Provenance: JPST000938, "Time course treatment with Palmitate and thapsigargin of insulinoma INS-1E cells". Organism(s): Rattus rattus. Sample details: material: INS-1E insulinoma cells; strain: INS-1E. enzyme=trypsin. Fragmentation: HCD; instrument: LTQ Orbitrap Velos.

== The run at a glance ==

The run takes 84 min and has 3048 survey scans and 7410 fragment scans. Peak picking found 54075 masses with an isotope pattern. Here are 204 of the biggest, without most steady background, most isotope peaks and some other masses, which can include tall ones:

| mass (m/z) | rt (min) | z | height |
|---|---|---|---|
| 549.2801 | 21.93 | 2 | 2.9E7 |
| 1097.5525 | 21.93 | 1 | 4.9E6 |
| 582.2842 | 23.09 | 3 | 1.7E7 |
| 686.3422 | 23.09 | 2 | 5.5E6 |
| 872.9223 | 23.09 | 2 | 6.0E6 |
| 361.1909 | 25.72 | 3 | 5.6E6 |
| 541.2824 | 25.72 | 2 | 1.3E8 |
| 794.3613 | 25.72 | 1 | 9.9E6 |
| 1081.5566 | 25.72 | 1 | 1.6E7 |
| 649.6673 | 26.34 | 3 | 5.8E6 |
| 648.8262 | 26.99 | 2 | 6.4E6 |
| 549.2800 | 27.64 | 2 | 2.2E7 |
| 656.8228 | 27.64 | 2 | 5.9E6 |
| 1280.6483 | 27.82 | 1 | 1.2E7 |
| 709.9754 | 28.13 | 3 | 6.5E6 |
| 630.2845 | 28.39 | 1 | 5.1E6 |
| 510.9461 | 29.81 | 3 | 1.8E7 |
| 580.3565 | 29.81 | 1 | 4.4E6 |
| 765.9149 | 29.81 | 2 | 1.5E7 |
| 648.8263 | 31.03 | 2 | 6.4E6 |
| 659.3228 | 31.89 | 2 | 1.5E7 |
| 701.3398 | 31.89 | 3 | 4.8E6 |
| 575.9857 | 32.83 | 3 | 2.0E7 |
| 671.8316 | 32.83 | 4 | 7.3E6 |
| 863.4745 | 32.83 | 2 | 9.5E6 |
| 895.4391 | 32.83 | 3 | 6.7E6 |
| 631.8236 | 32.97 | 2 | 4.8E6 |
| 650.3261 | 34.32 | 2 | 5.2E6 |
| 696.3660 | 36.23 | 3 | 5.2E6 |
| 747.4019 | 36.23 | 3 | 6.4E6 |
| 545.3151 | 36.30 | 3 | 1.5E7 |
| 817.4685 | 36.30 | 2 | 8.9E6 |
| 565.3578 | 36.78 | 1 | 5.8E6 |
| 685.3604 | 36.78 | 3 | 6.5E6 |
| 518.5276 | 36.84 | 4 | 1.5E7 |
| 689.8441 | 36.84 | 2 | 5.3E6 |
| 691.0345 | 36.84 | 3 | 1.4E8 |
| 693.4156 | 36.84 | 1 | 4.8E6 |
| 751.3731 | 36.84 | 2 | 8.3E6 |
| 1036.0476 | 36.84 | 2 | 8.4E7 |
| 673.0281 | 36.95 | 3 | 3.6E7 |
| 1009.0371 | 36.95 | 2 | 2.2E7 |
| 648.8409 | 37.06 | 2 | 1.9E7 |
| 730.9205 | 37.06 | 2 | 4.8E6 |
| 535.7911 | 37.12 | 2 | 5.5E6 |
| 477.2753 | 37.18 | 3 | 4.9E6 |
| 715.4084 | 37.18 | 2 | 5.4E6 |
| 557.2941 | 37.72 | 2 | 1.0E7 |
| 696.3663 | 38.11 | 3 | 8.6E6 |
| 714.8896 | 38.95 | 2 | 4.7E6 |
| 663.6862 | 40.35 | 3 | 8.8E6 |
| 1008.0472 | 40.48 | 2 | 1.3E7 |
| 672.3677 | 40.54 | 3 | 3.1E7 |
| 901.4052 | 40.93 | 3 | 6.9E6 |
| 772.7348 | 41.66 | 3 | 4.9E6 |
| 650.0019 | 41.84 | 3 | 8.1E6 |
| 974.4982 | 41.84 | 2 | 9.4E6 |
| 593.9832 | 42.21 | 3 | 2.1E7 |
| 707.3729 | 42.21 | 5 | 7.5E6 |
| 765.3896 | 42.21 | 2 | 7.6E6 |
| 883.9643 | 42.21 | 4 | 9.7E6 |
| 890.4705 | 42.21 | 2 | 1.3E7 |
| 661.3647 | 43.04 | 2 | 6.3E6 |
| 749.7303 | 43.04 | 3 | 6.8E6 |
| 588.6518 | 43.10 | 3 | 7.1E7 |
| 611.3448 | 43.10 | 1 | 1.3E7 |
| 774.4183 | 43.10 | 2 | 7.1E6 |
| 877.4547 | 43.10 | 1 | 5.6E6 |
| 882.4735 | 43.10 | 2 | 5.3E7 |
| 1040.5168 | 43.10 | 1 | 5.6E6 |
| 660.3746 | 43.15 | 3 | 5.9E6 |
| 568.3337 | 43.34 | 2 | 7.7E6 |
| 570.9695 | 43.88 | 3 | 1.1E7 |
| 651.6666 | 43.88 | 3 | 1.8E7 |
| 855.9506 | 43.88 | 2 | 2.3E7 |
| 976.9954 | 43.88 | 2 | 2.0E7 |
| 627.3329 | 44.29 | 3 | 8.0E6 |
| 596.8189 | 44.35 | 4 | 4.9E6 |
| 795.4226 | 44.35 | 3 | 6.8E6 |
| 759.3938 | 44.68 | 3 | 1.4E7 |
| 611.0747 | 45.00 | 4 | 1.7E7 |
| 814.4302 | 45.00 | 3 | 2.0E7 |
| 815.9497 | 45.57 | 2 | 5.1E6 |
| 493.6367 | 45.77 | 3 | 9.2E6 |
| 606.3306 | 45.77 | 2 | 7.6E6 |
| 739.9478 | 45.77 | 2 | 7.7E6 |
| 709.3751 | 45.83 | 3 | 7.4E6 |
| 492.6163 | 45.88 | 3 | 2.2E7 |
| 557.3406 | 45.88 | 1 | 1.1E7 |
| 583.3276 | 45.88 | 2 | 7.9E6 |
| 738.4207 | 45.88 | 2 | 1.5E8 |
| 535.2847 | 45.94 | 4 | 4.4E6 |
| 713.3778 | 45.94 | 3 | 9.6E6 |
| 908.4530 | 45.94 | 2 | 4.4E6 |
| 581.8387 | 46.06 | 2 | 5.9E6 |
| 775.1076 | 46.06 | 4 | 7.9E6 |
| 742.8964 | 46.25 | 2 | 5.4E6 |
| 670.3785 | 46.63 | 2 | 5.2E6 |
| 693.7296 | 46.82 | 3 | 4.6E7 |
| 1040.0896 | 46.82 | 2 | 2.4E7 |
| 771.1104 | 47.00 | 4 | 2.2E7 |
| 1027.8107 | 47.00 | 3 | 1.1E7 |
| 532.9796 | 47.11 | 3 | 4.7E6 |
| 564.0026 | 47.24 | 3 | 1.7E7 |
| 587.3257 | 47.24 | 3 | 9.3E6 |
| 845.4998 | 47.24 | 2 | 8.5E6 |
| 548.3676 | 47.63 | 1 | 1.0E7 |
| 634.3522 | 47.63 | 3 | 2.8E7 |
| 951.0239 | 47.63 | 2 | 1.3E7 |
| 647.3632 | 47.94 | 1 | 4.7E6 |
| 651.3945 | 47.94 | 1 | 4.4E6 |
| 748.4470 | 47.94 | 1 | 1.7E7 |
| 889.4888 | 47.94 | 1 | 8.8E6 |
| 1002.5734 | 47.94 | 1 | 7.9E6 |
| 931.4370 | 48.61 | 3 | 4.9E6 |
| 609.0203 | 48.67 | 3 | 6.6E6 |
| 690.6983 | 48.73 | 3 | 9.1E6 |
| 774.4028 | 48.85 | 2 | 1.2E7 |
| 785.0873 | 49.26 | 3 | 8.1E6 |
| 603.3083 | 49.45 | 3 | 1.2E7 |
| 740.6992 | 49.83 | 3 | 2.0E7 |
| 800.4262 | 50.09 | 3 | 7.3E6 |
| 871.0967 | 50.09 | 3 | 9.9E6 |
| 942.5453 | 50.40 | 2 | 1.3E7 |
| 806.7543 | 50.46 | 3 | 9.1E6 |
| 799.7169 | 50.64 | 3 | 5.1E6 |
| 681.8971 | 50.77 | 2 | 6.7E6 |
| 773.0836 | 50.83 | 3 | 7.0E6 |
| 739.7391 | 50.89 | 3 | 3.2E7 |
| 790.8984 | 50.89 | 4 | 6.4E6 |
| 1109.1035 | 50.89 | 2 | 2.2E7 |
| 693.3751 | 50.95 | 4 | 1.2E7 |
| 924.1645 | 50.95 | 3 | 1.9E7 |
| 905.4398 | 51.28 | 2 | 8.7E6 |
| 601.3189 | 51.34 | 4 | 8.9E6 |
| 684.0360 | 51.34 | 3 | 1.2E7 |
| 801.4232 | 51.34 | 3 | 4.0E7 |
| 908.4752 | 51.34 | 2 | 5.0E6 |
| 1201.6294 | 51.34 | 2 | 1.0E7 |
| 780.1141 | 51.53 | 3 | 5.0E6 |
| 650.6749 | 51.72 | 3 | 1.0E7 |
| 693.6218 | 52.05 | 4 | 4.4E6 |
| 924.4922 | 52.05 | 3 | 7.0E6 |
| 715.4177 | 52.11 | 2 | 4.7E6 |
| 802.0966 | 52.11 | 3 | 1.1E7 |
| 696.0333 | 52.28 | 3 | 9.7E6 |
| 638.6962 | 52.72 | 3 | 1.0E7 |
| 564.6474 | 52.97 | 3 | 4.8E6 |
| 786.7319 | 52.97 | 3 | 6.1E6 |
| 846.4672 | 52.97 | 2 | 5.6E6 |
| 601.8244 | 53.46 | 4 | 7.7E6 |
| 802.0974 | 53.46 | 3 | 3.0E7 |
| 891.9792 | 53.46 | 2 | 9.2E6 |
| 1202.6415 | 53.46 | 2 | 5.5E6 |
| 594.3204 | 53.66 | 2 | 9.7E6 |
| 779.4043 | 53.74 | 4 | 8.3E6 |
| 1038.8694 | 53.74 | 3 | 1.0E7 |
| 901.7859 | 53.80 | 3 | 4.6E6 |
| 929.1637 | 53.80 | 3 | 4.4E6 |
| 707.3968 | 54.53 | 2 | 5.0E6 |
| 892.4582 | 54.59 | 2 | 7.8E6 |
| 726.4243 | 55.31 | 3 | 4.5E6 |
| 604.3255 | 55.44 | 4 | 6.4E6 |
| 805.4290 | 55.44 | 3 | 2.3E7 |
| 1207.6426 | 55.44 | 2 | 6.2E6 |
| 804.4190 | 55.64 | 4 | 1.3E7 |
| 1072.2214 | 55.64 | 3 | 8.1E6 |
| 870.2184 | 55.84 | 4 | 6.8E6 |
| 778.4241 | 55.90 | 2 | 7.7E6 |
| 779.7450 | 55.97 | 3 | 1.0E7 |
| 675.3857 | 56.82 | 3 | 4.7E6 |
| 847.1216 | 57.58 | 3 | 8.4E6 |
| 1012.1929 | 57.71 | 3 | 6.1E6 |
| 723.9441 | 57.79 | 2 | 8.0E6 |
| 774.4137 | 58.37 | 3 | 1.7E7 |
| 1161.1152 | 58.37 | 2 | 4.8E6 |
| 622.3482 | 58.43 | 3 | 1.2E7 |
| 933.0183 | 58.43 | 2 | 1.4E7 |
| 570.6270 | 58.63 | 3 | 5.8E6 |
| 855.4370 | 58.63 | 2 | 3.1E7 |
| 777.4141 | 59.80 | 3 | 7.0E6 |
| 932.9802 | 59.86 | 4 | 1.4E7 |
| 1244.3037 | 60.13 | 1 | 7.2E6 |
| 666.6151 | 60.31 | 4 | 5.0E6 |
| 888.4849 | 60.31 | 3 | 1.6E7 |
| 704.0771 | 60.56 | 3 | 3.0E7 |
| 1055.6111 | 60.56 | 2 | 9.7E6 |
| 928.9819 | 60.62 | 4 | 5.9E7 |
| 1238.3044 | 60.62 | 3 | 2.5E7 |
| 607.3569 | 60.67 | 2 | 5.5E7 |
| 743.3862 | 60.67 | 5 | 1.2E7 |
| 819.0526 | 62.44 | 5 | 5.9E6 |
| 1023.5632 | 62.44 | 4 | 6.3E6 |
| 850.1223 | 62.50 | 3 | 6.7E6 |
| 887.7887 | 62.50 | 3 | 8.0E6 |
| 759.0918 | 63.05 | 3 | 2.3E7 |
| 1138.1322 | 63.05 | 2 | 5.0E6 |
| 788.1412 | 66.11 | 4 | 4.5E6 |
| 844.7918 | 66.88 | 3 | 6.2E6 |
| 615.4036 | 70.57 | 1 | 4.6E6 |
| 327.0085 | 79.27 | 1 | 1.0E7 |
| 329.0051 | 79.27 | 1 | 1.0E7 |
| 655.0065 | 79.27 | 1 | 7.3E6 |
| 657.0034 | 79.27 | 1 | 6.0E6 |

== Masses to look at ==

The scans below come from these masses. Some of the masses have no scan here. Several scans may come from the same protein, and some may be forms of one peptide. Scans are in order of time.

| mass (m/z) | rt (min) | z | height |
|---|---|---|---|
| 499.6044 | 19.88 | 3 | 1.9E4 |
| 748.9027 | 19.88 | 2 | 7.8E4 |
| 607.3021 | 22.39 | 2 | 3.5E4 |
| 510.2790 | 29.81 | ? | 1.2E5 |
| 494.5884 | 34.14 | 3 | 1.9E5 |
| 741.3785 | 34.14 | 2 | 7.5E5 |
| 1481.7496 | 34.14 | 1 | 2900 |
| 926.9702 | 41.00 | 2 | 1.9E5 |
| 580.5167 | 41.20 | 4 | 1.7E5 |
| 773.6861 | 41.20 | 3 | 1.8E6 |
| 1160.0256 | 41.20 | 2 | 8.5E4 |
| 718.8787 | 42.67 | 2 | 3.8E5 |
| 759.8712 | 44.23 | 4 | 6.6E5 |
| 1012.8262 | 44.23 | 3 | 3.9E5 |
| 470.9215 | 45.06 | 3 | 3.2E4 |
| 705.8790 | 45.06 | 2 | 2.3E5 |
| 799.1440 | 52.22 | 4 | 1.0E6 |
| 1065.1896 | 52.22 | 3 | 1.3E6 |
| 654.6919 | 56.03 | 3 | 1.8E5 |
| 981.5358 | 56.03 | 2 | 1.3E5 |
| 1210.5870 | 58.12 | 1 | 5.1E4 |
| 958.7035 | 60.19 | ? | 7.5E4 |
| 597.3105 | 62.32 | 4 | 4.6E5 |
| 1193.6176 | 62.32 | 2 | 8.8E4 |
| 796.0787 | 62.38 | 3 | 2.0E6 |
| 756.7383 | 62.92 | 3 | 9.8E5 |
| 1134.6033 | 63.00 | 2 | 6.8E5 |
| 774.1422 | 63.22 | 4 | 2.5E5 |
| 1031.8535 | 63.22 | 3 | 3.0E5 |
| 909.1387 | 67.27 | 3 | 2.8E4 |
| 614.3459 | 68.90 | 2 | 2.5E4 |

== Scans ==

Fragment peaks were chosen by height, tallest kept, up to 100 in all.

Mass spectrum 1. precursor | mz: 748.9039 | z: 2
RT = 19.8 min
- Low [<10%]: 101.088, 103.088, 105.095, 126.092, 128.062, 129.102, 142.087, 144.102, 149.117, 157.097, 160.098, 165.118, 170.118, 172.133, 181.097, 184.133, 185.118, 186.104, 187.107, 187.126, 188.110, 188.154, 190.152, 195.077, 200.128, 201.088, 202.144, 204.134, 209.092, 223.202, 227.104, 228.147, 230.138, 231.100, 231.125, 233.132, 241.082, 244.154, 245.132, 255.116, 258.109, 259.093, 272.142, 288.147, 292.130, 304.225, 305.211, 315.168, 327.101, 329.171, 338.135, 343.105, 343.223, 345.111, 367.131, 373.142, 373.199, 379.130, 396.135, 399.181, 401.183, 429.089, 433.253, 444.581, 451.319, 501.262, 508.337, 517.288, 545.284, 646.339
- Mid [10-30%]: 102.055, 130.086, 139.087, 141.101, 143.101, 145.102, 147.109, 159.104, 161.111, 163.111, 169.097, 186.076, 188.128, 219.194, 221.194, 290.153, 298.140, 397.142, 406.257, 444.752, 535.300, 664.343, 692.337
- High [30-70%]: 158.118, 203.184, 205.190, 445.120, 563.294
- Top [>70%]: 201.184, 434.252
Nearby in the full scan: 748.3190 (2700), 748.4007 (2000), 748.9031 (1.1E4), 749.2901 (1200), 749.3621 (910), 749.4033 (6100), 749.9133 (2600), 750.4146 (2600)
Peak annotations: 451.32 -> y1 | 508.34 -> y2 | 434.25 -> b1 | 563.29 -> b2 | 692.34 -> b3 | 545.28 -> b2-H2O | 406.26 -> a1 | 535.30 -> a2 | 664.34 -> a3 | 102.06 -> Imm-E | 305.21 -> cleaved tag
Likeliest peptide: (+304.21)-EEEPAEGK(+304.21) (prob. 99%)
Protein: E2 ubiquitin-conjugating enzyme (Ube2q1, F7FI50, Rattus norvegicus)

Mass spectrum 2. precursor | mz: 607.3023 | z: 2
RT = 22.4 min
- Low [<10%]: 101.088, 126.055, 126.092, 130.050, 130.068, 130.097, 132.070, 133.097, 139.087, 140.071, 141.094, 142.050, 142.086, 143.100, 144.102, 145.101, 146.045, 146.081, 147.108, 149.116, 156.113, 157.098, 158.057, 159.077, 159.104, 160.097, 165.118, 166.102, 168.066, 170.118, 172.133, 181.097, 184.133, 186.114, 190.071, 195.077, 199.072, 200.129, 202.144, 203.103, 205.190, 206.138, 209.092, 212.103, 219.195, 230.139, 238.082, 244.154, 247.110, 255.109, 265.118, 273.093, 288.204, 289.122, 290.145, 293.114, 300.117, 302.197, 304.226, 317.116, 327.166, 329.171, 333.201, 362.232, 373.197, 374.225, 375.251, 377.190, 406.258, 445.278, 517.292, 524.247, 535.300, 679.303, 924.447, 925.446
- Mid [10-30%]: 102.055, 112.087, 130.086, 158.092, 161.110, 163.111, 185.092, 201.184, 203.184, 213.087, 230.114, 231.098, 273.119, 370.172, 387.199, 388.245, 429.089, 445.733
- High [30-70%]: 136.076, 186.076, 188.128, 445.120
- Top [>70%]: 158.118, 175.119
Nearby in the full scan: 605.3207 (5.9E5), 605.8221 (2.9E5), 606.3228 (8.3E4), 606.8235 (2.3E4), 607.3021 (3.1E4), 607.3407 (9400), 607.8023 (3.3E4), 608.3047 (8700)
Peak annotations: 175.12 -> y1 | 290.15 -> y2 | 387.20 -> y3 | 679.30 -> y5 | 406.26 -> b1 | 535.30 -> b2 | 924.45 -> b5 | 158.09 -> y1-NH3 | 273.12 -> y2-NH3 | 370.17 -> y3-NH3 | 517.29 -> b2-H2O | 102.06 -> Imm-E | 112.09 -> Imm-R-NH3 | 136.08 -> Imm-Y | 925.45 -> b5 iso1
Likeliest peptide: (+304.21)-TEYEPDR (prob. 85%) or something unlisted (prob. 15%)
Protein: Neuronal vesicle trafficking-associated protein 1 (Nsg1, P02683, Rattus norvegicus)

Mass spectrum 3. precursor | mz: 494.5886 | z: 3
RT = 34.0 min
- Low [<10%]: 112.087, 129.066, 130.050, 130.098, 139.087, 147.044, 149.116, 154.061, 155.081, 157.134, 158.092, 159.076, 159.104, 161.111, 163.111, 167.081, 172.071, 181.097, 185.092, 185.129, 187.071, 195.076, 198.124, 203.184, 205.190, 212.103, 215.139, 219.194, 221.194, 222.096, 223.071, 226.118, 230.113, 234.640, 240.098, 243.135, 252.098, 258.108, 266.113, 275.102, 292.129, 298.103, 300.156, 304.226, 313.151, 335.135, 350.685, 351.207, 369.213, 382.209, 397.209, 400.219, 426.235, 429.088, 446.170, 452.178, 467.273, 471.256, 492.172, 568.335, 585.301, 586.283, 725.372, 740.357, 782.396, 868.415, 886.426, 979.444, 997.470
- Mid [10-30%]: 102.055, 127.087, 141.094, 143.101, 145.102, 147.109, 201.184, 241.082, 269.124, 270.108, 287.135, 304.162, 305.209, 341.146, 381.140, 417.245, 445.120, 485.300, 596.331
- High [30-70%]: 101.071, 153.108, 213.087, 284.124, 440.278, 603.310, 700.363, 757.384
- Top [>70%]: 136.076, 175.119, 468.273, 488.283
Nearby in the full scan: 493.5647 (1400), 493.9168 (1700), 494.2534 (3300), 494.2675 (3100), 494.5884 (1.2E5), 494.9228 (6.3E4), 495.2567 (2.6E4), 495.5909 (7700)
Peak annotations: 175.12 -> y1 | 304.16 -> y2 | 417.25 -> y3 | 488.28 -> y4 | 603.31 -> y5 | 700.36 -> y6 | 350.69 -> y6²⁺ | 757.38 -> y7 | 886.43 -> y8 | 468.27 -> b1 | 596.33 -> b2 | 725.37 -> b3 | 782.40 -> b4 | 158.09 -> y1-NH3 | 287.14 -> y2-NH3 | 400.22 -> y3-NH3 | 471.26 -> y4-NH3 | 585.30 -> y5-H2O | 586.28 -> y5-NH3 | 740.36 -> y7-NH3 | 868.42 -> y8-H2O | 440.28 -> a1 | 568.34 -> a2 | 127.09 -> int GP-CO | 155.08 -> int GP | 157.13 -> int AI-CO | 159.08 -> int EG-CO | 185.09 -> int PD-CO | 185.13 -> int AI | 187.07 -> int EG | 213.09 -> int PD | 215.14 -> int IE-CO | 230.11 -> int QE-CO | 240.10 -> int QE-H2O | 243.14 -> int IE | 258.11 -> int QE | 266.11 -> int EGP-H2O | 270.11 -> int GPD | 284.12 -> int EGP | 300.16 -> int DAI | 341.15 -> int GPDA | 397.21 -> int PDAI | 101.07 -> Imm-Q | 102.06 -> Imm-E | 112.09 -> Imm-R-NH3 | 136.08 -> Imm-Y | 305.21 -> cleaved tag
Likeliest peptide: (+304.21)-YQEGPDAIER (prob. 99%)
Protein: G-protein-signaling modulator 1 (Gpsm1, Q9R080, Rattus norvegicus)

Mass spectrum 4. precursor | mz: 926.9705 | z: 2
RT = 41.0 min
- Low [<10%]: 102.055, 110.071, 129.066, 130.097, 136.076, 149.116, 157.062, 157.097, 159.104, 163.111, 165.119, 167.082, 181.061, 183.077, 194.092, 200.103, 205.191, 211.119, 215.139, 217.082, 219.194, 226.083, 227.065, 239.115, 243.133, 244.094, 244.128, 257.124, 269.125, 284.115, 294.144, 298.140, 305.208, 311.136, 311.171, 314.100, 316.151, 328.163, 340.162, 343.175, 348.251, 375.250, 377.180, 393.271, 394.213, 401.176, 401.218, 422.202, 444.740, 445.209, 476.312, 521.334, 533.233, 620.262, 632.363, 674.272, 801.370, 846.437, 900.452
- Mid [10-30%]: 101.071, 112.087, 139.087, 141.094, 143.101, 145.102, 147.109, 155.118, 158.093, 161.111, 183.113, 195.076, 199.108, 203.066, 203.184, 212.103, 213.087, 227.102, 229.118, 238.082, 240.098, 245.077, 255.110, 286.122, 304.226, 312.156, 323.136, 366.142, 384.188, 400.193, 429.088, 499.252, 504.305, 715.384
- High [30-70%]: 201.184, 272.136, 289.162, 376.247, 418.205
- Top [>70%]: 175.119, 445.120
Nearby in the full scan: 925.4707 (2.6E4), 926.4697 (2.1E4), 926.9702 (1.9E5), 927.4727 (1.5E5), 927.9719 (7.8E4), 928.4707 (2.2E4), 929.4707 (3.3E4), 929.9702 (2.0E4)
Peak annotations: 175.12 -> y1 | 289.16 -> y2 | 418.21 -> y3 | 533.23 -> y4 | 620.26 -> y5 | 846.44 -> y7 | 376.25 -> b1 | 504.31 -> b2 | 632.36 -> b3 | 158.09 -> y1-NH3 | 272.14 -> y2-NH3 | 400.19 -> y3-H2O | 401.18 -> y3-NH3 | 348.25 -> a1 | 476.31 -> a2 | 298.14 -> int LSD-H2O | 316.15 -> int LSD | 101.07 -> Imm-Q | 102.06 -> Imm-E | 112.09 -> Imm-R-NH3 | 305.21 -> cleaved tag
Likeliest peptide: (+304.21)-AQQM(+15.99)VEILSDENR (prob. 99%)
Protein: Angiomotin (Amot, A0A0G2JX94, Rattus norvegicus)

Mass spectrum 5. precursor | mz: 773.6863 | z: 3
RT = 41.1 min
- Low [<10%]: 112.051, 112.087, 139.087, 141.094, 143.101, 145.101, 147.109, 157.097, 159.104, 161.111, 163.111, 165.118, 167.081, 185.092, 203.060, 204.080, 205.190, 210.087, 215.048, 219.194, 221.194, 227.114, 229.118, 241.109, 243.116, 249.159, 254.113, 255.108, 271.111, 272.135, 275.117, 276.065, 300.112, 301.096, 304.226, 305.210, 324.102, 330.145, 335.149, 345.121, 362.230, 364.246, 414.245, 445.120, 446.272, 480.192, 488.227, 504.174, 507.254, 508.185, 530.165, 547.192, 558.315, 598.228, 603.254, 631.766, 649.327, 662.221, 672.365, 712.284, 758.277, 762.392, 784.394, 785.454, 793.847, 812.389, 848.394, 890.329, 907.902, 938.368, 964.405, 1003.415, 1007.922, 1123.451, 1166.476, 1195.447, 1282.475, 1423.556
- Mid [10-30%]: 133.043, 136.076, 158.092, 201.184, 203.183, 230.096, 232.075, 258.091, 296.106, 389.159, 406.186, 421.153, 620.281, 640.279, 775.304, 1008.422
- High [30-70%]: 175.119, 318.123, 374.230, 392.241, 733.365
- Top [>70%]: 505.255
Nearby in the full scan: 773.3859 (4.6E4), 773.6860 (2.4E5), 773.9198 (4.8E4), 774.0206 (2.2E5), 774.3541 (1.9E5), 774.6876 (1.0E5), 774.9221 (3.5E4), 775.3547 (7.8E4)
Peak annotations: 175.12 -> y1 | 335.15 -> y2 | 406.19 -> y3 | 505.26 -> y4 | 620.28 -> y5 | 733.37 -> y6 | 848.39 -> y7 | 1008.42 -> y8 | 1123.45 -> y9 | 640.28 -> y10²⁺ | 964.41 -> y15²⁺ | 392.24 -> b1 | 649.33 -> b3 | 812.39 -> b4 | 793.85 -> b10²⁺ | 907.90 -> b12²⁺ | 158.09 -> y1-NH3 | 318.12 -> y2-NH3 | 389.16 -> y3-NH3 | 488.23 -> y4-NH3 | 603.25 -> y5-NH3 | 631.77 -> y10-NH3²⁺ | 364.25 -> a1 | 784.39 -> a4 | 204.08 -> int AC(+57.02)-CO | 229.12 -> int ID | 230.10 -> int PC(+57.02)-CO | 232.08 -> int AC(+57.02) | 258.09 -> int PC(+57.02) | 272.14 -> int DR | 276.07 -> int DC(+57.02) | 296.11 -> int C(+57.02)Y-CO | 324.10 -> int C(+57.02)Y | 421.15 -> int PC(+57.02)Y | 504.17 -> int DC(+57.02)DL | 547.19 -> int DRDC(+57.02) | 112.09 -> Imm-R-NH3 | 133.04 -> Imm-C(cam) | 136.08 -> Imm-Y | 305.21 -> cleaved tag
Likeliest peptide: (+304.21)-SPC(+57.02)YIDRDC(+57.02)DLDVAC(+57.02)R (prob. 99%)
Protein: Aldehyde dehydrogenase family 3 member A2 (Aldh3a2, P30839, Rattus norvegicus)

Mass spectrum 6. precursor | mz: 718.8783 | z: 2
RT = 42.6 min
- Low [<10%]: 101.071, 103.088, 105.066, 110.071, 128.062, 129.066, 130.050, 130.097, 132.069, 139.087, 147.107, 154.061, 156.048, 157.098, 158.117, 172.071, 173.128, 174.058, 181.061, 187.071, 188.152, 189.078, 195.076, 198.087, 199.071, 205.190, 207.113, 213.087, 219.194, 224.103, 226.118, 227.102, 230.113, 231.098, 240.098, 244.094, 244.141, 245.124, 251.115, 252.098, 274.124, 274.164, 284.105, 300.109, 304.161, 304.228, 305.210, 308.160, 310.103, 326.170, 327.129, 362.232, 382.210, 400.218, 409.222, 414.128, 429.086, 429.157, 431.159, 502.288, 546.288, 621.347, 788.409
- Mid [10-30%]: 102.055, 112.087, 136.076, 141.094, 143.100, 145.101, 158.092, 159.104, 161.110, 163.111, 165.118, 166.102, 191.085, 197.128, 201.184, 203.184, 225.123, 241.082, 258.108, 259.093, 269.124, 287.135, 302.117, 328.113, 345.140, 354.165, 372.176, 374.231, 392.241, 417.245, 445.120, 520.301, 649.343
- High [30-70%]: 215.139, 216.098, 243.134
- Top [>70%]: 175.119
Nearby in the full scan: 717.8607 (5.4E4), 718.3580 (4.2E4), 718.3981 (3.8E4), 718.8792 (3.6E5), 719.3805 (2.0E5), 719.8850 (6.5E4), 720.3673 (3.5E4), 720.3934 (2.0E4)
Peak annotations: 175.12 -> y1 | 304.16 -> y2 | 417.25 -> y3 | 546.29 -> y4 | 788.41 -> y6 | 392.24 -> b1 | 520.30 -> b2 | 649.34 -> b3 | 158.09 -> y1-NH3 | 287.14 -> y2-NH3 | 400.22 -> y3-NH3 | 502.29 -> b2-H2O | 621.35 -> a3 | 354.17 -> int EIE-H2O | 372.18 -> int EIE | 101.07 -> Imm-Q | 102.06 -> Imm-E | 112.09 -> Imm-R-NH3 | 305.21 -> cleaved tag
Likeliest peptide: (+304.21)-SQEIEELER (prob. 99%)
Protein: Cap binding complex dependent translation initiation factor (Ctif, D3ZD47, Rattus norvegicus)

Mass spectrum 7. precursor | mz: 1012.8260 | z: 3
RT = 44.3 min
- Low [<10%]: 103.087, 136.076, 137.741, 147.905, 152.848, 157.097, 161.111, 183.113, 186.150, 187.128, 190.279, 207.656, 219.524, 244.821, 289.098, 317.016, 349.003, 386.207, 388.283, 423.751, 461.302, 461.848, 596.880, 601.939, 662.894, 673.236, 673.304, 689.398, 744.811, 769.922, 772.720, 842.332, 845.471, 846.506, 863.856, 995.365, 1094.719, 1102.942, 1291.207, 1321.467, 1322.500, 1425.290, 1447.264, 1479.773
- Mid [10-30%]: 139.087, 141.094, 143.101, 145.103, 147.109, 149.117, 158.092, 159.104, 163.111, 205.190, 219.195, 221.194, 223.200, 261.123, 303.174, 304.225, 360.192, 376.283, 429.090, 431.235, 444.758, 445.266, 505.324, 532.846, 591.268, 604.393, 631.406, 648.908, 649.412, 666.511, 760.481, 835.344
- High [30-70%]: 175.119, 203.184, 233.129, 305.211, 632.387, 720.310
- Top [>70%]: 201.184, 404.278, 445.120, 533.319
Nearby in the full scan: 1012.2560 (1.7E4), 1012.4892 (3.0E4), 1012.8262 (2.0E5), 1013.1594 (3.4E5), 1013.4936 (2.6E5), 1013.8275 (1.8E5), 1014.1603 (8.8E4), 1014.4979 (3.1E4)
Peak annotations: 175.12 -> y1 | 303.17 -> y3 | 431.24 -> y4 | 591.27 -> y5 | 720.31 -> y6 | 835.34 -> y7 | 995.37 -> y8 | 404.28 -> b1 | 533.32 -> b2 | 632.39 -> b3 | 532.85 -> b4²⁺ | 662.89 -> b6²⁺ | 158.09 -> y1-NH3 | 1321.47 -> y11-CH4SO | 760.48 -> b8-NH3²⁺ | 376.28 -> a1 | 505.32 -> a2 | 604.39 -> a3 | 360.19 -> int PYV | 136.08 -> Imm-Y | 305.21 -> cleaved tag
Likeliest peptide: (+304.21)-VEVK(+304.21)PYVLDDQM(+15.99)C(+57.02)DEC(+57.02)QGAR (prob. 99%)
Protein: Cytoplasmic polyadenylation element binding protein 2 (Cpeb2, A0ABK0LST5, Rattus norvegicus)

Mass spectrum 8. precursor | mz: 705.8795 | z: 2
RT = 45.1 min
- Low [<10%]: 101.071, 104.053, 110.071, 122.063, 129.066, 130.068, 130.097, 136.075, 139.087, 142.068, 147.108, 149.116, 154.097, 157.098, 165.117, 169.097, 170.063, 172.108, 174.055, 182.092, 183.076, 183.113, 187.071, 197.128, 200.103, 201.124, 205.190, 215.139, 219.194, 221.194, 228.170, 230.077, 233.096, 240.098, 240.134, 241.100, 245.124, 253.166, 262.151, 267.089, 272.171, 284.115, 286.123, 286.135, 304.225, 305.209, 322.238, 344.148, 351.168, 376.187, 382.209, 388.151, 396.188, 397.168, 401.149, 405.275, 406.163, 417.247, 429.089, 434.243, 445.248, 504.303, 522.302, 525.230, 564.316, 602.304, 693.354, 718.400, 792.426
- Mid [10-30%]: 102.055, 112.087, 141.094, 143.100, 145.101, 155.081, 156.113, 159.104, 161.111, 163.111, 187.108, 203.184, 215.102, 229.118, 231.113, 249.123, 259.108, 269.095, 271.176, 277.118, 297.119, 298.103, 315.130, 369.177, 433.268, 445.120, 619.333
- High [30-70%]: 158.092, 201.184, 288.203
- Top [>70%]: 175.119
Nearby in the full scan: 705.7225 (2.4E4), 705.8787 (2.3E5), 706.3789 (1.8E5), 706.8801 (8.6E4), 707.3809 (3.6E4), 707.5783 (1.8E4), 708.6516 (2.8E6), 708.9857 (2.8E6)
Peak annotations: 175.12 -> y1 | 288.20 -> y2 | 417.25 -> y3 | 564.32 -> y4 | 693.35 -> y5 | 792.43 -> y6 | 433.27 -> b1 | 504.30 -> b2 | 619.33 -> b3 | 718.40 -> b4 | 158.09 -> y1-NH3 | 271.18 -> y2-NH3 | 602.30 -> b3-NH3 | 405.28 -> a1 | 286.14 -> int ADV | 344.15 -> int DVE | 376.19 -> int VEF | 388.15 -> int EFE-H2O | 406.16 -> int EFE | 101.07 -> Imm-Q | 102.06 -> Imm-E | 112.09 -> Imm-R-NH3 | 305.21 -> cleaved tag
Likeliest peptide: (+304.21)-QADVEFELR (prob. 99%)
Protein: MICAL-like protein 1 (Micall1, D3ZQL6, Rattus norvegicus)

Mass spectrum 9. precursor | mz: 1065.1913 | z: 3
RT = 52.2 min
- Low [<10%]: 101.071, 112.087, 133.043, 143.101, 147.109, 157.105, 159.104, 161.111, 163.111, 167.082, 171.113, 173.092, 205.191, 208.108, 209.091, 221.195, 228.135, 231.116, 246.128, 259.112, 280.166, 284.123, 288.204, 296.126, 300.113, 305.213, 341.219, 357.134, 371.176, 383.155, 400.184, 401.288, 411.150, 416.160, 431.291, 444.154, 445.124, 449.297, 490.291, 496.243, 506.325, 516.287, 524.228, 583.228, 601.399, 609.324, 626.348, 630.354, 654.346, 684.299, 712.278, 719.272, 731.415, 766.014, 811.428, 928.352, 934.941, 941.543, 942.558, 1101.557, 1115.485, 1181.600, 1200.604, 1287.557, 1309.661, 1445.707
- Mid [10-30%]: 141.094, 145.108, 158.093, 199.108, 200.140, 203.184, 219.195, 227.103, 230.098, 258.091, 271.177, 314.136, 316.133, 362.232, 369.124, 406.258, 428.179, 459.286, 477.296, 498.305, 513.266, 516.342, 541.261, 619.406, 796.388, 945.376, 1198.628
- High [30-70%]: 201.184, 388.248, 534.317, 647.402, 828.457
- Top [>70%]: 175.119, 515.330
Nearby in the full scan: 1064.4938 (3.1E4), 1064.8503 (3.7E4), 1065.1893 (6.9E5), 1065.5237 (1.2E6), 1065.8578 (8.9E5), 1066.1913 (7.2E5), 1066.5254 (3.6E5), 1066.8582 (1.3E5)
Peak annotations: 175.12 -> y1 | 288.20 -> y2 | 401.29 -> y3 | 515.33 -> y4 | 630.35 -> y5 | 731.42 -> y6 | 828.46 -> y7 | 941.54 -> y8 | 1101.56 -> y9 | 1198.63 -> y10 | 406.26 -> b1 | 477.30 -> b2 | 534.32 -> b3 | 647.40 -> b4 | 796.39 -> b12²⁺ | 157.11 -> y1-H2O | 158.09 -> y1-NH3 | 271.18 -> y2-NH3 | 498.31 -> y4-NH3 | 811.43 -> y7-NH3 | 1181.60 -> y10-NH3 | 1309.66 -> y11-NH3 | 459.29 -> b2-H2O | 449.30 -> a2 | 506.33 -> a3 | 619.41 -> a4 | 171.11 -> int GL | 199.11 -> int PT | 200.14 -> int NL-CO | 209.09 -> int PE-H2O | 227.10 -> int PE | 228.14 -> int NL | 230.10 -> int PC(+57.02)-CO | 258.09 -> int PC(+57.02) | 284.12 -> int PEG | 296.13 -> int PTD-H2O | 314.14 -> int PTD | 341.22 -> int NLL | 371.18 -> int PC(+57.02)L | 428.18 -> int PTDN | 444.15 -> int PEGC(+57.02) | 541.26 -> int PTDNL | 654.35 -> int PTDNLL | 684.30 -> int PC(+57.02)LPTD | 101.07 -> Imm-Q | 112.09 -> Imm-R-NH3 | 133.04 -> Imm-C(cam) | 305.21 -> cleaved tag | 516.34 -> y4 iso1 | 942.56 -> y8 iso1
Likeliest peptide: (+304.21)-TAGLPEGC(+57.02)RETDFEQPC(+57.02)LPTDNLLR (prob. 99%)
Protein: Ubiquitin carboxyl-terminal hydrolase 10 (Usp10, Q3KR59, Rattus norvegicus)

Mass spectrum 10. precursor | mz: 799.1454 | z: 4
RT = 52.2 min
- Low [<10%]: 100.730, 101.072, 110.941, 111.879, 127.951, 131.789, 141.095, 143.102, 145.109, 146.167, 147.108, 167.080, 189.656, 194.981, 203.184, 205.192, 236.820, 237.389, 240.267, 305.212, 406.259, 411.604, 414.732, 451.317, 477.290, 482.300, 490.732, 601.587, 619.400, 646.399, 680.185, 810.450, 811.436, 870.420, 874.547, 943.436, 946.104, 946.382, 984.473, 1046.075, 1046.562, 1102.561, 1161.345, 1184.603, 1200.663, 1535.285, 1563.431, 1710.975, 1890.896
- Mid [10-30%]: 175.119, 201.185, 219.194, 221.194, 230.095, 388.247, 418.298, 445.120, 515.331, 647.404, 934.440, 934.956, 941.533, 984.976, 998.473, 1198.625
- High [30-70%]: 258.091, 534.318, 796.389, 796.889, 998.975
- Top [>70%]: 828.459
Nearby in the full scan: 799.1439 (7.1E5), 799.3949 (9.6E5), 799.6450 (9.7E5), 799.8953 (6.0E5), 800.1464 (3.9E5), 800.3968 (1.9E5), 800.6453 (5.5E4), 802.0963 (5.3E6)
The same neutral mass as scan 9, at another charge and at about the same time. Recurring here: that scan's b3, b4, b12²⁺, y1, y4, y7, y8 and y10.
Peak annotations: 175.12 -> y1 | 515.33 -> y4 | 828.46 -> y7 | 414.73 -> y7²⁺ | 941.53 -> y8 | 1198.63 -> y10 | 406.26 -> b1 | 477.29 -> b2 | 534.32 -> b3 | 647.40 -> b4 | 796.39 -> b12²⁺ | 934.44 -> b14²⁺ | 998.47 -> b15²⁺ | 810.45 -> y7-H2O | 811.44 -> y7-NH3 | 619.40 -> a4 | 230.10 -> int PC(+57.02)-CO | 258.09 -> int PC(+57.02) | 101.07 -> Imm-Q | 305.21 -> cleaved tag | 796.89 -> b12²⁺ iso1 | 934.96 -> b14²⁺ iso1 | 998.98 -> b15²⁺ iso1
Likeliest peptide: (+304.21)-TAGLPEGC(+57.02)RETDFEQPC(+57.02)LPTDNLLR (prob. 90%)
Protein: Ubiquitin carboxyl-terminal hydrolase 10 (Usp10, Q3KR59, Rattus norvegicus)

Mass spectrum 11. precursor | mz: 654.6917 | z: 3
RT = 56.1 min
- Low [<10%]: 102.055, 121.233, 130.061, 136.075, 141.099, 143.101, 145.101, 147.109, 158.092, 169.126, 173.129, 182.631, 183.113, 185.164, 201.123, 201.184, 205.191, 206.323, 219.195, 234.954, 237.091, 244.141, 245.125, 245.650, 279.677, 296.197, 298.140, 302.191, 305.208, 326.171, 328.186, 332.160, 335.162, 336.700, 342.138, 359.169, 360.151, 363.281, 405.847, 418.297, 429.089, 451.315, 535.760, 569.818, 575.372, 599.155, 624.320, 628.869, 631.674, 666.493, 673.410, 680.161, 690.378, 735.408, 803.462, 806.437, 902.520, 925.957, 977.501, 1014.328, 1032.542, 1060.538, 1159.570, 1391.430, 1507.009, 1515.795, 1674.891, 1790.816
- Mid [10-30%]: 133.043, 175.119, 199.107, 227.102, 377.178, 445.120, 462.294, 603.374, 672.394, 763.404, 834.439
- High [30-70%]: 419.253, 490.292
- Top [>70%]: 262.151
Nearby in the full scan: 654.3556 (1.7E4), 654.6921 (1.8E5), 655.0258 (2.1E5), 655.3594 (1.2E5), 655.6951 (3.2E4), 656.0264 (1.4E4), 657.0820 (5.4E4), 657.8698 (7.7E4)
Peak annotations: 175.12 -> y1 | 262.15 -> y2 | 377.18 -> y3 | 690.38 -> y6 | 803.46 -> y7 | 902.52 -> y8 | 419.25 -> b1 | 490.29 -> b2 | 603.37 -> b3 | 763.40 -> b4 | 834.44 -> b5 | 1060.54 -> b7 | 158.09 -> y1-NH3 | 244.14 -> y2-H2O | 245.13 -> y2-NH3 | 359.17 -> y3-H2O | 360.15 -> y3-NH3 | 462.29 -> a2 | 575.37 -> a3 | 735.41 -> a4 | 806.44 -> a5 | 1032.54 -> a7 | 173.13 -> int IS-CO | 183.11 -> int IS-H2O | 199.11 -> int PE-CO | 201.12 -> int IS | 227.10 -> int PE | 298.14 -> int APE | 326.17 -> int PEV | 102.06 -> Imm-E | 133.04 -> Imm-C(cam) | 305.21 -> cleaved tag
Likeliest peptide: (+304.21)-NALC(+57.02)APEVISLIN(+0.98)SR (prob. 99%)
Protein: FAS-associated factor 2 (rCG_24095, A6KAX8, Rattus norvegicus)

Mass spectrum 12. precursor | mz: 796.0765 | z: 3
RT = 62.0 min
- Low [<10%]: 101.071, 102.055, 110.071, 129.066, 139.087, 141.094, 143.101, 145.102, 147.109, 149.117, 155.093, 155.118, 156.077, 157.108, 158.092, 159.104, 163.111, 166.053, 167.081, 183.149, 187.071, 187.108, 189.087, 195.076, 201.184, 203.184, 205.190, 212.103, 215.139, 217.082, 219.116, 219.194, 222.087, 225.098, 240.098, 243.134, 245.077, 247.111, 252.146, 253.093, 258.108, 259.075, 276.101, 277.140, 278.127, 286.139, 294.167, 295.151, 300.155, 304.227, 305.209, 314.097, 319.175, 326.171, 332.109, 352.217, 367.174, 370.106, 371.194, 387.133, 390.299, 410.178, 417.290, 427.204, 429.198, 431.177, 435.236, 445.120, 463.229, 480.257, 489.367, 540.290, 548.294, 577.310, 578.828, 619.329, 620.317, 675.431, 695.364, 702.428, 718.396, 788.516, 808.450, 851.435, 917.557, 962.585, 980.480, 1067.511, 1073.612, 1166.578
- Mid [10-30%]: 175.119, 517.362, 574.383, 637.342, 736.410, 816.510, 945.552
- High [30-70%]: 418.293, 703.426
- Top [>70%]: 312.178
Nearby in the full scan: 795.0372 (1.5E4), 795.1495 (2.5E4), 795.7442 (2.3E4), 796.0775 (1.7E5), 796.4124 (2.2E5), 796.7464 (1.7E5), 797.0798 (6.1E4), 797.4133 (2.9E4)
Peak annotations: 175.12 -> y1 | 312.18 -> y2 | 427.20 -> y3 | 540.29 -> y4 | 637.34 -> y5 | 319.18 -> y5²⁺ | 736.41 -> y6 | 851.44 -> y7 | 980.48 -> y8 | 1067.51 -> y9 | 1166.58 -> y10 | 418.29 -> b1 | 517.36 -> b2 | 574.38 -> b3 | 703.43 -> b4 | 816.51 -> b5 | 945.55 -> b6 | 1073.61 -> b7 | 157.11 -> y1-H2O | 158.09 -> y1-NH3 | 294.17 -> y2-H2O | 295.15 -> y2-NH3 | 410.18 -> y3-NH3 | 619.33 -> y5-H2O | 620.32 -> y5-NH3 | 718.40 -> y6-H2O | 390.30 -> a1 | 489.37 -> a2 | 675.43 -> a4 | 788.52 -> a5 | 917.56 -> a6 | 187.07 -> int GE | 187.11 -> int VS | 189.09 -> int SE-CO | 215.14 -> int EL-CO | 217.08 -> int SE | 219.12 -> int M(+15.99)V-CO | 225.10 -> int DH-CO | 240.10 -> int EQ-H2O | 243.13 -> int EL | 245.08 -> int ED | 247.11 -> int M(+15.99)V | 253.09 -> int DH | 258.11 -> int EQ | 276.10 -> int QM(+15.99) | 286.14 -> int VGE | 300.16 -> int GEL | 314.10 -> int SED-H2O | 326.17 -> int PLD | 332.11 -> int SED | 371.19 -> int LEQ | 429.20 -> int GELE | 431.18 -> int VSED | 463.23 -> int PLDH | 101.07 -> Imm-Q | 102.06 -> Imm-E | 110.07 -> Imm-H | 305.21 -> cleaved tag
Likeliest peptide: (+304.21)-IVGELEQM(+15.99)VSEDVPLDHR (prob. 99%)
Protein: Vigilin (Hdlbp, Q9Z1A6, Rattus norvegicus)

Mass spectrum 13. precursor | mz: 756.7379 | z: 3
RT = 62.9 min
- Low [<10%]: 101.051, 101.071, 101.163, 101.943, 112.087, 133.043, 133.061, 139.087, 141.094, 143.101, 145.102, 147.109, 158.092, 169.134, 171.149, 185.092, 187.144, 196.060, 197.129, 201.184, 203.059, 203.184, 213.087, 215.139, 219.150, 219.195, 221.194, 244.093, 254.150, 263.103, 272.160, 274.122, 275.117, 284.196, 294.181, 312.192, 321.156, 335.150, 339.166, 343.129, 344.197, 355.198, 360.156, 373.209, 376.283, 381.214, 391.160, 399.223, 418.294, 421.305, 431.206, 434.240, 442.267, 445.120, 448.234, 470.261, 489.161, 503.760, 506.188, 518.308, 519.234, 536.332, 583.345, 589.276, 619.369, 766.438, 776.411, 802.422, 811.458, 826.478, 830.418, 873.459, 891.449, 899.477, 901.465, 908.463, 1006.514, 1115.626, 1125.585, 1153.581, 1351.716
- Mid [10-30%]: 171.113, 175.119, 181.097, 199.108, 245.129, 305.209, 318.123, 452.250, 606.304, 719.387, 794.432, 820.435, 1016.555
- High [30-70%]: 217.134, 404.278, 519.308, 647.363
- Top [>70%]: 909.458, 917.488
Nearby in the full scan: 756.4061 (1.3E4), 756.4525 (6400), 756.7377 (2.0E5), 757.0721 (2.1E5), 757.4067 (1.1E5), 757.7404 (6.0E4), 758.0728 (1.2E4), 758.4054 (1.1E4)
Peak annotations: 175.12 -> y1 | 335.15 -> y2 | 448.23 -> y3 | 606.30 -> y5 | 719.39 -> y6 | 820.44 -> y7 | 917.49 -> y8 | 1016.56 -> y9 | 1115.63 -> y10 | 404.28 -> b1 | 519.31 -> b2 | 647.36 -> b3 | 794.43 -> b4 | 909.46 -> b5 | 1006.51 -> b6 | 1153.58 -> b7 | 1351.72 -> b9 | 158.09 -> y1-NH3 | 318.12 -> y2-NH3 | 431.21 -> y3-NH3 | 589.28 -> y5-NH3 | 802.42 -> y7-H2O | 899.48 -> y8-H2O | 891.45 -> b5-H2O | 376.28 -> a1 | 619.37 -> a3 | 766.44 -> a4 | 1125.59 -> a7 | 169.13 -> int VP-CO | 171.11 -> int PT-CO | 181.10 -> int PT-H2O | 185.09 -> int DP-CO | 187.14 -> int TI-CO | 197.13 -> int VP | 199.11 -> int PT | 213.09 -> int DP | 215.14 -> int TI | 217.13 -> int PF-CO | 244.09 -> int DQ | 245.13 -> int PF | 254.15 -> int ISA-H2O | 263.10 -> int FD | 272.16 -> int ISA | 274.12 -> int IC(+57.02) | 294.18 -> int PTI-H2O | 312.19 -> int PTI | 344.20 -> int PFV | 360.16 -> int FDP | 373.21 -> int TISA | 391.16 -> int DQF | 399.22 -> int PTIS | 470.26 -> int PTISA | 506.19 -> int DQFD | 583.35 -> int PTISAI | 101.07 -> Imm-Q | 112.09 -> Imm-R-NH3 | 133.04 -> Imm-C(cam) | 305.21 -> cleaved tag
Likeliest peptide: (+304.21)-VDQFDPFVVPTISAIC(+57.02)R (prob. 99%)
Protein: DNA primase (Prim1, A0A8I6AML7, Rattus norvegicus)

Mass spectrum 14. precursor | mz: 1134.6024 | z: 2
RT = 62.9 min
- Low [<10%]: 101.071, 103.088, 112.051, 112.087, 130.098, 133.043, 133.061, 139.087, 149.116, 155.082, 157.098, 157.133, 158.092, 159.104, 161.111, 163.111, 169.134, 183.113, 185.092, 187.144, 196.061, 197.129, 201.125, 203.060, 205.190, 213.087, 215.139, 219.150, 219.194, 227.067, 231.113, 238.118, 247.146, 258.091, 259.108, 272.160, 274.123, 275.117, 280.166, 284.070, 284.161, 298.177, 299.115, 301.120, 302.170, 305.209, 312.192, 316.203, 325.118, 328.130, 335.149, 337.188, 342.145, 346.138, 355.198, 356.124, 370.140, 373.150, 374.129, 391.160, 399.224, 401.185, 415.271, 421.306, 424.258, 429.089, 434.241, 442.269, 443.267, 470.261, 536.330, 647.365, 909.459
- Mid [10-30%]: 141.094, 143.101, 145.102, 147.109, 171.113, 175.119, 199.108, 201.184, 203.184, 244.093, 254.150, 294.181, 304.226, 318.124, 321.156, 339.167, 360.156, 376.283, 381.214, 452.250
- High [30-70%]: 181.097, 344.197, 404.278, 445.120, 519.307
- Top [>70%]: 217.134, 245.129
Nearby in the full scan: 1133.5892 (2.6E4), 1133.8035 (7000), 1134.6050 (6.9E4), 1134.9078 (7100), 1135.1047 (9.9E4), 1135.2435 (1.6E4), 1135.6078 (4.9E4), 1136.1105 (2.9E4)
The same neutral mass as scan 13, at another charge and at about the same time. The peaks in common include that scan's b1, b2, b3, b5, y1 and y2.
Peak annotations: 175.12 -> y1 | 335.15 -> y2 | 404.28 -> b1 | 519.31 -> b2 | 647.37 -> b3 | 909.46 -> b5 | 158.09 -> y1-NH3 | 318.12 -> y2-NH3 | 376.28 -> a1 | 101.07 -> Imm-Q | 112.09 -> Imm-R-NH3 | 133.04 -> Imm-C(cam) | 305.21 -> cleaved tag
Likeliest peptide: (+304.21)-VDQFDPFVVPTISAIC(+57.02)R (prob. 90%)
Protein: DNA primase (Prim1, A0A8I6AML7, Rattus norvegicus)

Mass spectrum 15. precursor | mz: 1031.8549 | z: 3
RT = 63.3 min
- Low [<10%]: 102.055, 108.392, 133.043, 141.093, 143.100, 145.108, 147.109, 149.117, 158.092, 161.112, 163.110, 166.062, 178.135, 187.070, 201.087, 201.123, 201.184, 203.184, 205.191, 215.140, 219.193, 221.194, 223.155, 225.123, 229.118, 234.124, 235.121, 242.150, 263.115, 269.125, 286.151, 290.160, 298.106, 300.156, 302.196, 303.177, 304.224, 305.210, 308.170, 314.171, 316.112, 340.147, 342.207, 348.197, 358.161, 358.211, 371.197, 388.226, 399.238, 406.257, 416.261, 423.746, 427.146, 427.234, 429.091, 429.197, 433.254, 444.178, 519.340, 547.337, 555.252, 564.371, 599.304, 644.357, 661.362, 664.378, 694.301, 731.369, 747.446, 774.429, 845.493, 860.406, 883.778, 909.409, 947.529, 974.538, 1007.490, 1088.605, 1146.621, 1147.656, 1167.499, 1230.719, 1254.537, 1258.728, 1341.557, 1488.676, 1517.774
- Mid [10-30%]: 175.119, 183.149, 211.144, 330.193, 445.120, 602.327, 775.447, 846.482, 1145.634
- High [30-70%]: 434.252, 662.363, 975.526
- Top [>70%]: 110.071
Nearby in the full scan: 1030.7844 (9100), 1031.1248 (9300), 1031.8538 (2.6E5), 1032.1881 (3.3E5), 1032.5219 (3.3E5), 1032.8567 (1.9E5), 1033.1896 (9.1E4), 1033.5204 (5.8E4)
Peak annotations: 175.12 -> y1 | 303.18 -> y2 | 416.26 -> y3 | 602.33 -> y5 | 731.37 -> y6 | 860.41 -> y7 | 1007.49 -> y8 | 1167.50 -> y9 | 1254.54 -> y10 | 1341.56 -> y11 | 434.25 -> b1 | 547.34 -> b2 | 662.36 -> b3 | 775.45 -> b4 | 846.48 -> b5 | 975.53 -> b6 | 1088.61 -> b7 | 1145.63 -> b8 | 1258.73 -> b9 | 158.09 -> y1-NH3 | 286.15 -> y2-NH3 | 399.24 -> y3-NH3 | 909.41 -> y15-H2O²⁺ | 644.36 -> b3-H2O | 406.26 -> a1 | 519.34 -> a2 | 747.45 -> a4 | 947.53 -> a6 | 1230.72 -> a9 | 183.15 -> int PL-CO | 187.07 -> int EG | 201.09 -> int AE | 201.12 -> int LD-CO | 211.14 -> int PL | 229.12 -> int LD | 235.12 -> int HP | 242.15 -> int LQ | 298.11 -> int EEG-H2O | 300.16 -> int DLA | 308.17 -> int GLH | 314.17 -> int LAE | 316.11 -> int EEG | 348.20 -> int LHP | 358.21 -> int PLF | 371.20 -> int ELQ | 429.20 -> int DLAE | 102.06 -> Imm-E | 110.07 -> Imm-H | 133.04 -> Imm-C(cam) | 305.21 -> cleaved tag | 1146.62 -> b8 iso1
Likeliest peptide: (+304.21)-ELDLAELGLHPLFSSC(+57.02)FEEGELQR (prob. 99%)
Protein: ATP-dependent RNA helicase DDX54 (Ddx54, D3ZHY6, Rattus norvegicus)

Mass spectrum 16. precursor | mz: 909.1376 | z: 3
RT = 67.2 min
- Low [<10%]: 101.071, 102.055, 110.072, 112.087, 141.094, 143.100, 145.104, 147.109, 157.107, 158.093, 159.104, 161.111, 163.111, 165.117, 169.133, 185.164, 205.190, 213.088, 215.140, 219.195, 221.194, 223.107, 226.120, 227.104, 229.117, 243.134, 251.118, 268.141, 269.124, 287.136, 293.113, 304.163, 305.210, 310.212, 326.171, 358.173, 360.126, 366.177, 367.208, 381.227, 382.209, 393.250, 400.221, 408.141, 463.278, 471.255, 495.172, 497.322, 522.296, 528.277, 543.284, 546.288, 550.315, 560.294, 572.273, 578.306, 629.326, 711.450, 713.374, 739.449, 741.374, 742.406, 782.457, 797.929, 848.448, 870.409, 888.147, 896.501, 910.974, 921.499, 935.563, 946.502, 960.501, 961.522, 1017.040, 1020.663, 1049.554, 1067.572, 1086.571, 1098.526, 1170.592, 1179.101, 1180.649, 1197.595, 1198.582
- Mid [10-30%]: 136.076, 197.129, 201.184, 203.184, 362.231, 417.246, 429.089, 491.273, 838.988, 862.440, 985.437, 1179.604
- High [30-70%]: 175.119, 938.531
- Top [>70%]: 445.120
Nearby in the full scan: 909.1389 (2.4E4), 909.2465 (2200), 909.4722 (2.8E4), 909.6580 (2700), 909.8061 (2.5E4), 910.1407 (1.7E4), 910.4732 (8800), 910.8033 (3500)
Peak annotations: 175.12 -> y1 | 304.16 -> y2 | 417.25 -> y3 | 546.29 -> y4 | 362.23 -> b1 | 491.27 -> b2 | 578.31 -> b3 | 741.37 -> b4 | 870.41 -> b5 | 985.44 -> b6 | 1098.53 -> b7 | 1197.60 -> b8 | 797.93 -> b11²⁺ | 862.44 -> b12²⁺ | 910.97 -> b13²⁺ | 960.50 -> b14²⁺ | 1017.04 -> b15²⁺ | 157.11 -> y1-H2O | 158.09 -> y1-NH3 | 287.14 -> y2-NH3 | 400.22 -> y3-NH3 | 528.28 -> y4-H2O | 629.33 -> y5-CH4SO | 742.41 -> y6-CH4SO | 938.53 -> y8-CH4SO | 1067.57 -> y9-CH4SO | 1180.65 -> y10-CH4SO | 560.29 -> b3-H2O | 1179.60 -> b8-H2O | 463.28 -> a2 | 550.32 -> a3 | 713.37 -> a4 | 310.21 -> int PVI | 326.17 -> int EPV | 408.14 -> int YED | 495.17 -> int SYED | 497.32 -> int LVQR | 101.07 -> Imm-Q | 102.06 -> Imm-E | 112.09 -> Imm-R-NH3 | 136.08 -> Imm-Y | 305.21 -> cleaved tag | 1198.58 -> b8 iso1
Likeliest peptide: (+304.21)-GESYEDLVQRLEPVIM(+15.99)ELER (prob. 99%)
Protein: 6-phosphofructo-2-kinase/fructose-2,6-bisphosphatase 1 (Pfkfb1, P07953, Rattus norvegicus) (or a close relative)

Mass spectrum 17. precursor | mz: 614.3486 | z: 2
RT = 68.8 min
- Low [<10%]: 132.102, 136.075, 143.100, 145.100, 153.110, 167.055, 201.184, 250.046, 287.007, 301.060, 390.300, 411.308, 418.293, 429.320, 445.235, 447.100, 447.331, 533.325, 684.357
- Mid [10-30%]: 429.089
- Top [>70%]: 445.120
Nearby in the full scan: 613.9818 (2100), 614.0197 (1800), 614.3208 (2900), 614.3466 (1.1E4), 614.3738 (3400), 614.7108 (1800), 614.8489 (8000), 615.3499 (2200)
Peak annotations: 684.36 -> b6
Likeliest peptide: (+42.01)-SRAEVVVGRGR (prob. 60%) or something unlisted (prob. 40%)
Protein: Deoxynucleotidyltransferase terminal-interacting protein 1 (Dnttip1, A0ABK0L5S3, Rattus norvegicus), if the peptide is right

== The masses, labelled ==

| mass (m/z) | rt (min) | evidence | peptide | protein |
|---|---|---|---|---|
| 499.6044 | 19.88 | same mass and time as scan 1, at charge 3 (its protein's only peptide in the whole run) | (+304.21)-EEEPAEGK(+304.21) | Ube2q1 (rests on one peptide) |
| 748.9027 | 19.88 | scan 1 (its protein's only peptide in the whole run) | (+304.21)-EEEPAEGK(+304.21) | Ube2q1 (rests on one peptide) |
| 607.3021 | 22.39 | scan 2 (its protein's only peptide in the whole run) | (+304.21)-TEYEPDR | Nsg1 (rests on one peptide) |
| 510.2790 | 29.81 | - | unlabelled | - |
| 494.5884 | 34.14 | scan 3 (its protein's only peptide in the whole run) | (+304.21)-YQEGPDAIER | Gpsm1 (rests on one peptide) |
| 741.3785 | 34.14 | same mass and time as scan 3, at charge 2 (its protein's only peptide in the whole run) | (+304.21)-YQEGPDAIER | Gpsm1 (rests on one peptide) |
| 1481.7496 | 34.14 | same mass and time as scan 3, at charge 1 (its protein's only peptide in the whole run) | (+304.21)-YQEGPDAIER | Gpsm1 (rests on one peptide) |
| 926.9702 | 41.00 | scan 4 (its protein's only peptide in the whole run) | (+304.21)-AQQM(+15.99)VEILSDENR | Amot (rests on one peptide) |
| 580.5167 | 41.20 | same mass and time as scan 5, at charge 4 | (+304.21)-SPC(+57.02)YIDRDC(+57.02)DLDVAC(+57.02)R | Aldh3a2 |
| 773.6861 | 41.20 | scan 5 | (+304.21)-SPC(+57.02)YIDRDC(+57.02)DLDVAC(+57.02)R | Aldh3a2 |
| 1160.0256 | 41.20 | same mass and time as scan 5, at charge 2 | (+304.21)-SPC(+57.02)YIDRDC(+57.02)DLDVAC(+57.02)R | Aldh3a2 |
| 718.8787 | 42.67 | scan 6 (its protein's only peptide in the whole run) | (+304.21)-SQEIEELER | Ctif (rests on one peptide) |
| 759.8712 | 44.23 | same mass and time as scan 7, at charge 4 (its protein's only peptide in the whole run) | (+304.21)-VEVK(+304.21)PYVLDDQM(+15.99)C(+57.02)DEC(+57.02)QGAR | Cpeb2 (rests on one peptide) |
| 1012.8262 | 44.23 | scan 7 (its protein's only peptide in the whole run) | (+304.21)-VEVK(+304.21)PYVLDDQM(+15.99)C(+57.02)DEC(+57.02)QGAR | Cpeb2 (rests on one peptide) |
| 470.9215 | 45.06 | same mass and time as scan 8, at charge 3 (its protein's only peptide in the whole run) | (+304.21)-QADVEFELR | Micall1 (rests on one peptide) |
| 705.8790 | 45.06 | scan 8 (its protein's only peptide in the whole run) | (+304.21)-QADVEFELR | Micall1 (rests on one peptide) |
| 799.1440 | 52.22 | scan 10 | (+304.21)-TAGLPEGC(+57.02)RETDFEQPC(+57.02)LPTDNLLR | Usp10 |
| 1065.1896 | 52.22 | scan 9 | (+304.21)-TAGLPEGC(+57.02)RETDFEQPC(+57.02)LPTDNLLR | Usp10 |
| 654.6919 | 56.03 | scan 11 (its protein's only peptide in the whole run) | (+304.21)-NALC(+57.02)APEVISLIN(+0.98)SR | FAS-associated factor 2 (A6KAX8) (rests on one peptide) |
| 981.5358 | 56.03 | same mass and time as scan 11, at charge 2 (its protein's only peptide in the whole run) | (+304.21)-NALC(+57.02)APEVISLIN(+0.98)SR | FAS-associated factor 2 (A6KAX8) (rests on one peptide) |
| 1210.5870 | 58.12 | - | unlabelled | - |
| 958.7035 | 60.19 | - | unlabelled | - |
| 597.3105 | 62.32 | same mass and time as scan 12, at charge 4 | (+304.21)-IVGELEQM(+15.99)VSEDVPLDHR | Hdlbp |
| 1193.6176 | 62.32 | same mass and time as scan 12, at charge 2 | (+304.21)-IVGELEQM(+15.99)VSEDVPLDHR | Hdlbp |
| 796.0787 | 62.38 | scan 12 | (+304.21)-IVGELEQM(+15.99)VSEDVPLDHR | Hdlbp |
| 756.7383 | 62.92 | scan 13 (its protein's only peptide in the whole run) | (+304.21)-VDQFDPFVVPTISAIC(+57.02)R | Prim1 (rests on one peptide) |
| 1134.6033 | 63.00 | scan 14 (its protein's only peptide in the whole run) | (+304.21)-VDQFDPFVVPTISAIC(+57.02)R | Prim1 (rests on one peptide) |
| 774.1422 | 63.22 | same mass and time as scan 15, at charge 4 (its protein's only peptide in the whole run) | (+304.21)-ELDLAELGLHPLFSSC(+57.02)FEEGELQR | Ddx54 (rests on one peptide) |
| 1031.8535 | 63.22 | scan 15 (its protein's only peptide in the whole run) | (+304.21)-ELDLAELGLHPLFSSC(+57.02)FEEGELQR | Ddx54 (rests on one peptide) |
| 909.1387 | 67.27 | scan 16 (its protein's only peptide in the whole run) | (+304.21)-GESYEDLVQRLEPVIM(+15.99)ELER | Pfkfb1 (or a close relative) (rests on one peptide) |
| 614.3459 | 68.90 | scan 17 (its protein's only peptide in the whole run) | (+42.01)-SRAEVVVGRGR (uncertain) | Dnttip1, if the peptide is right (rests on one peptide) |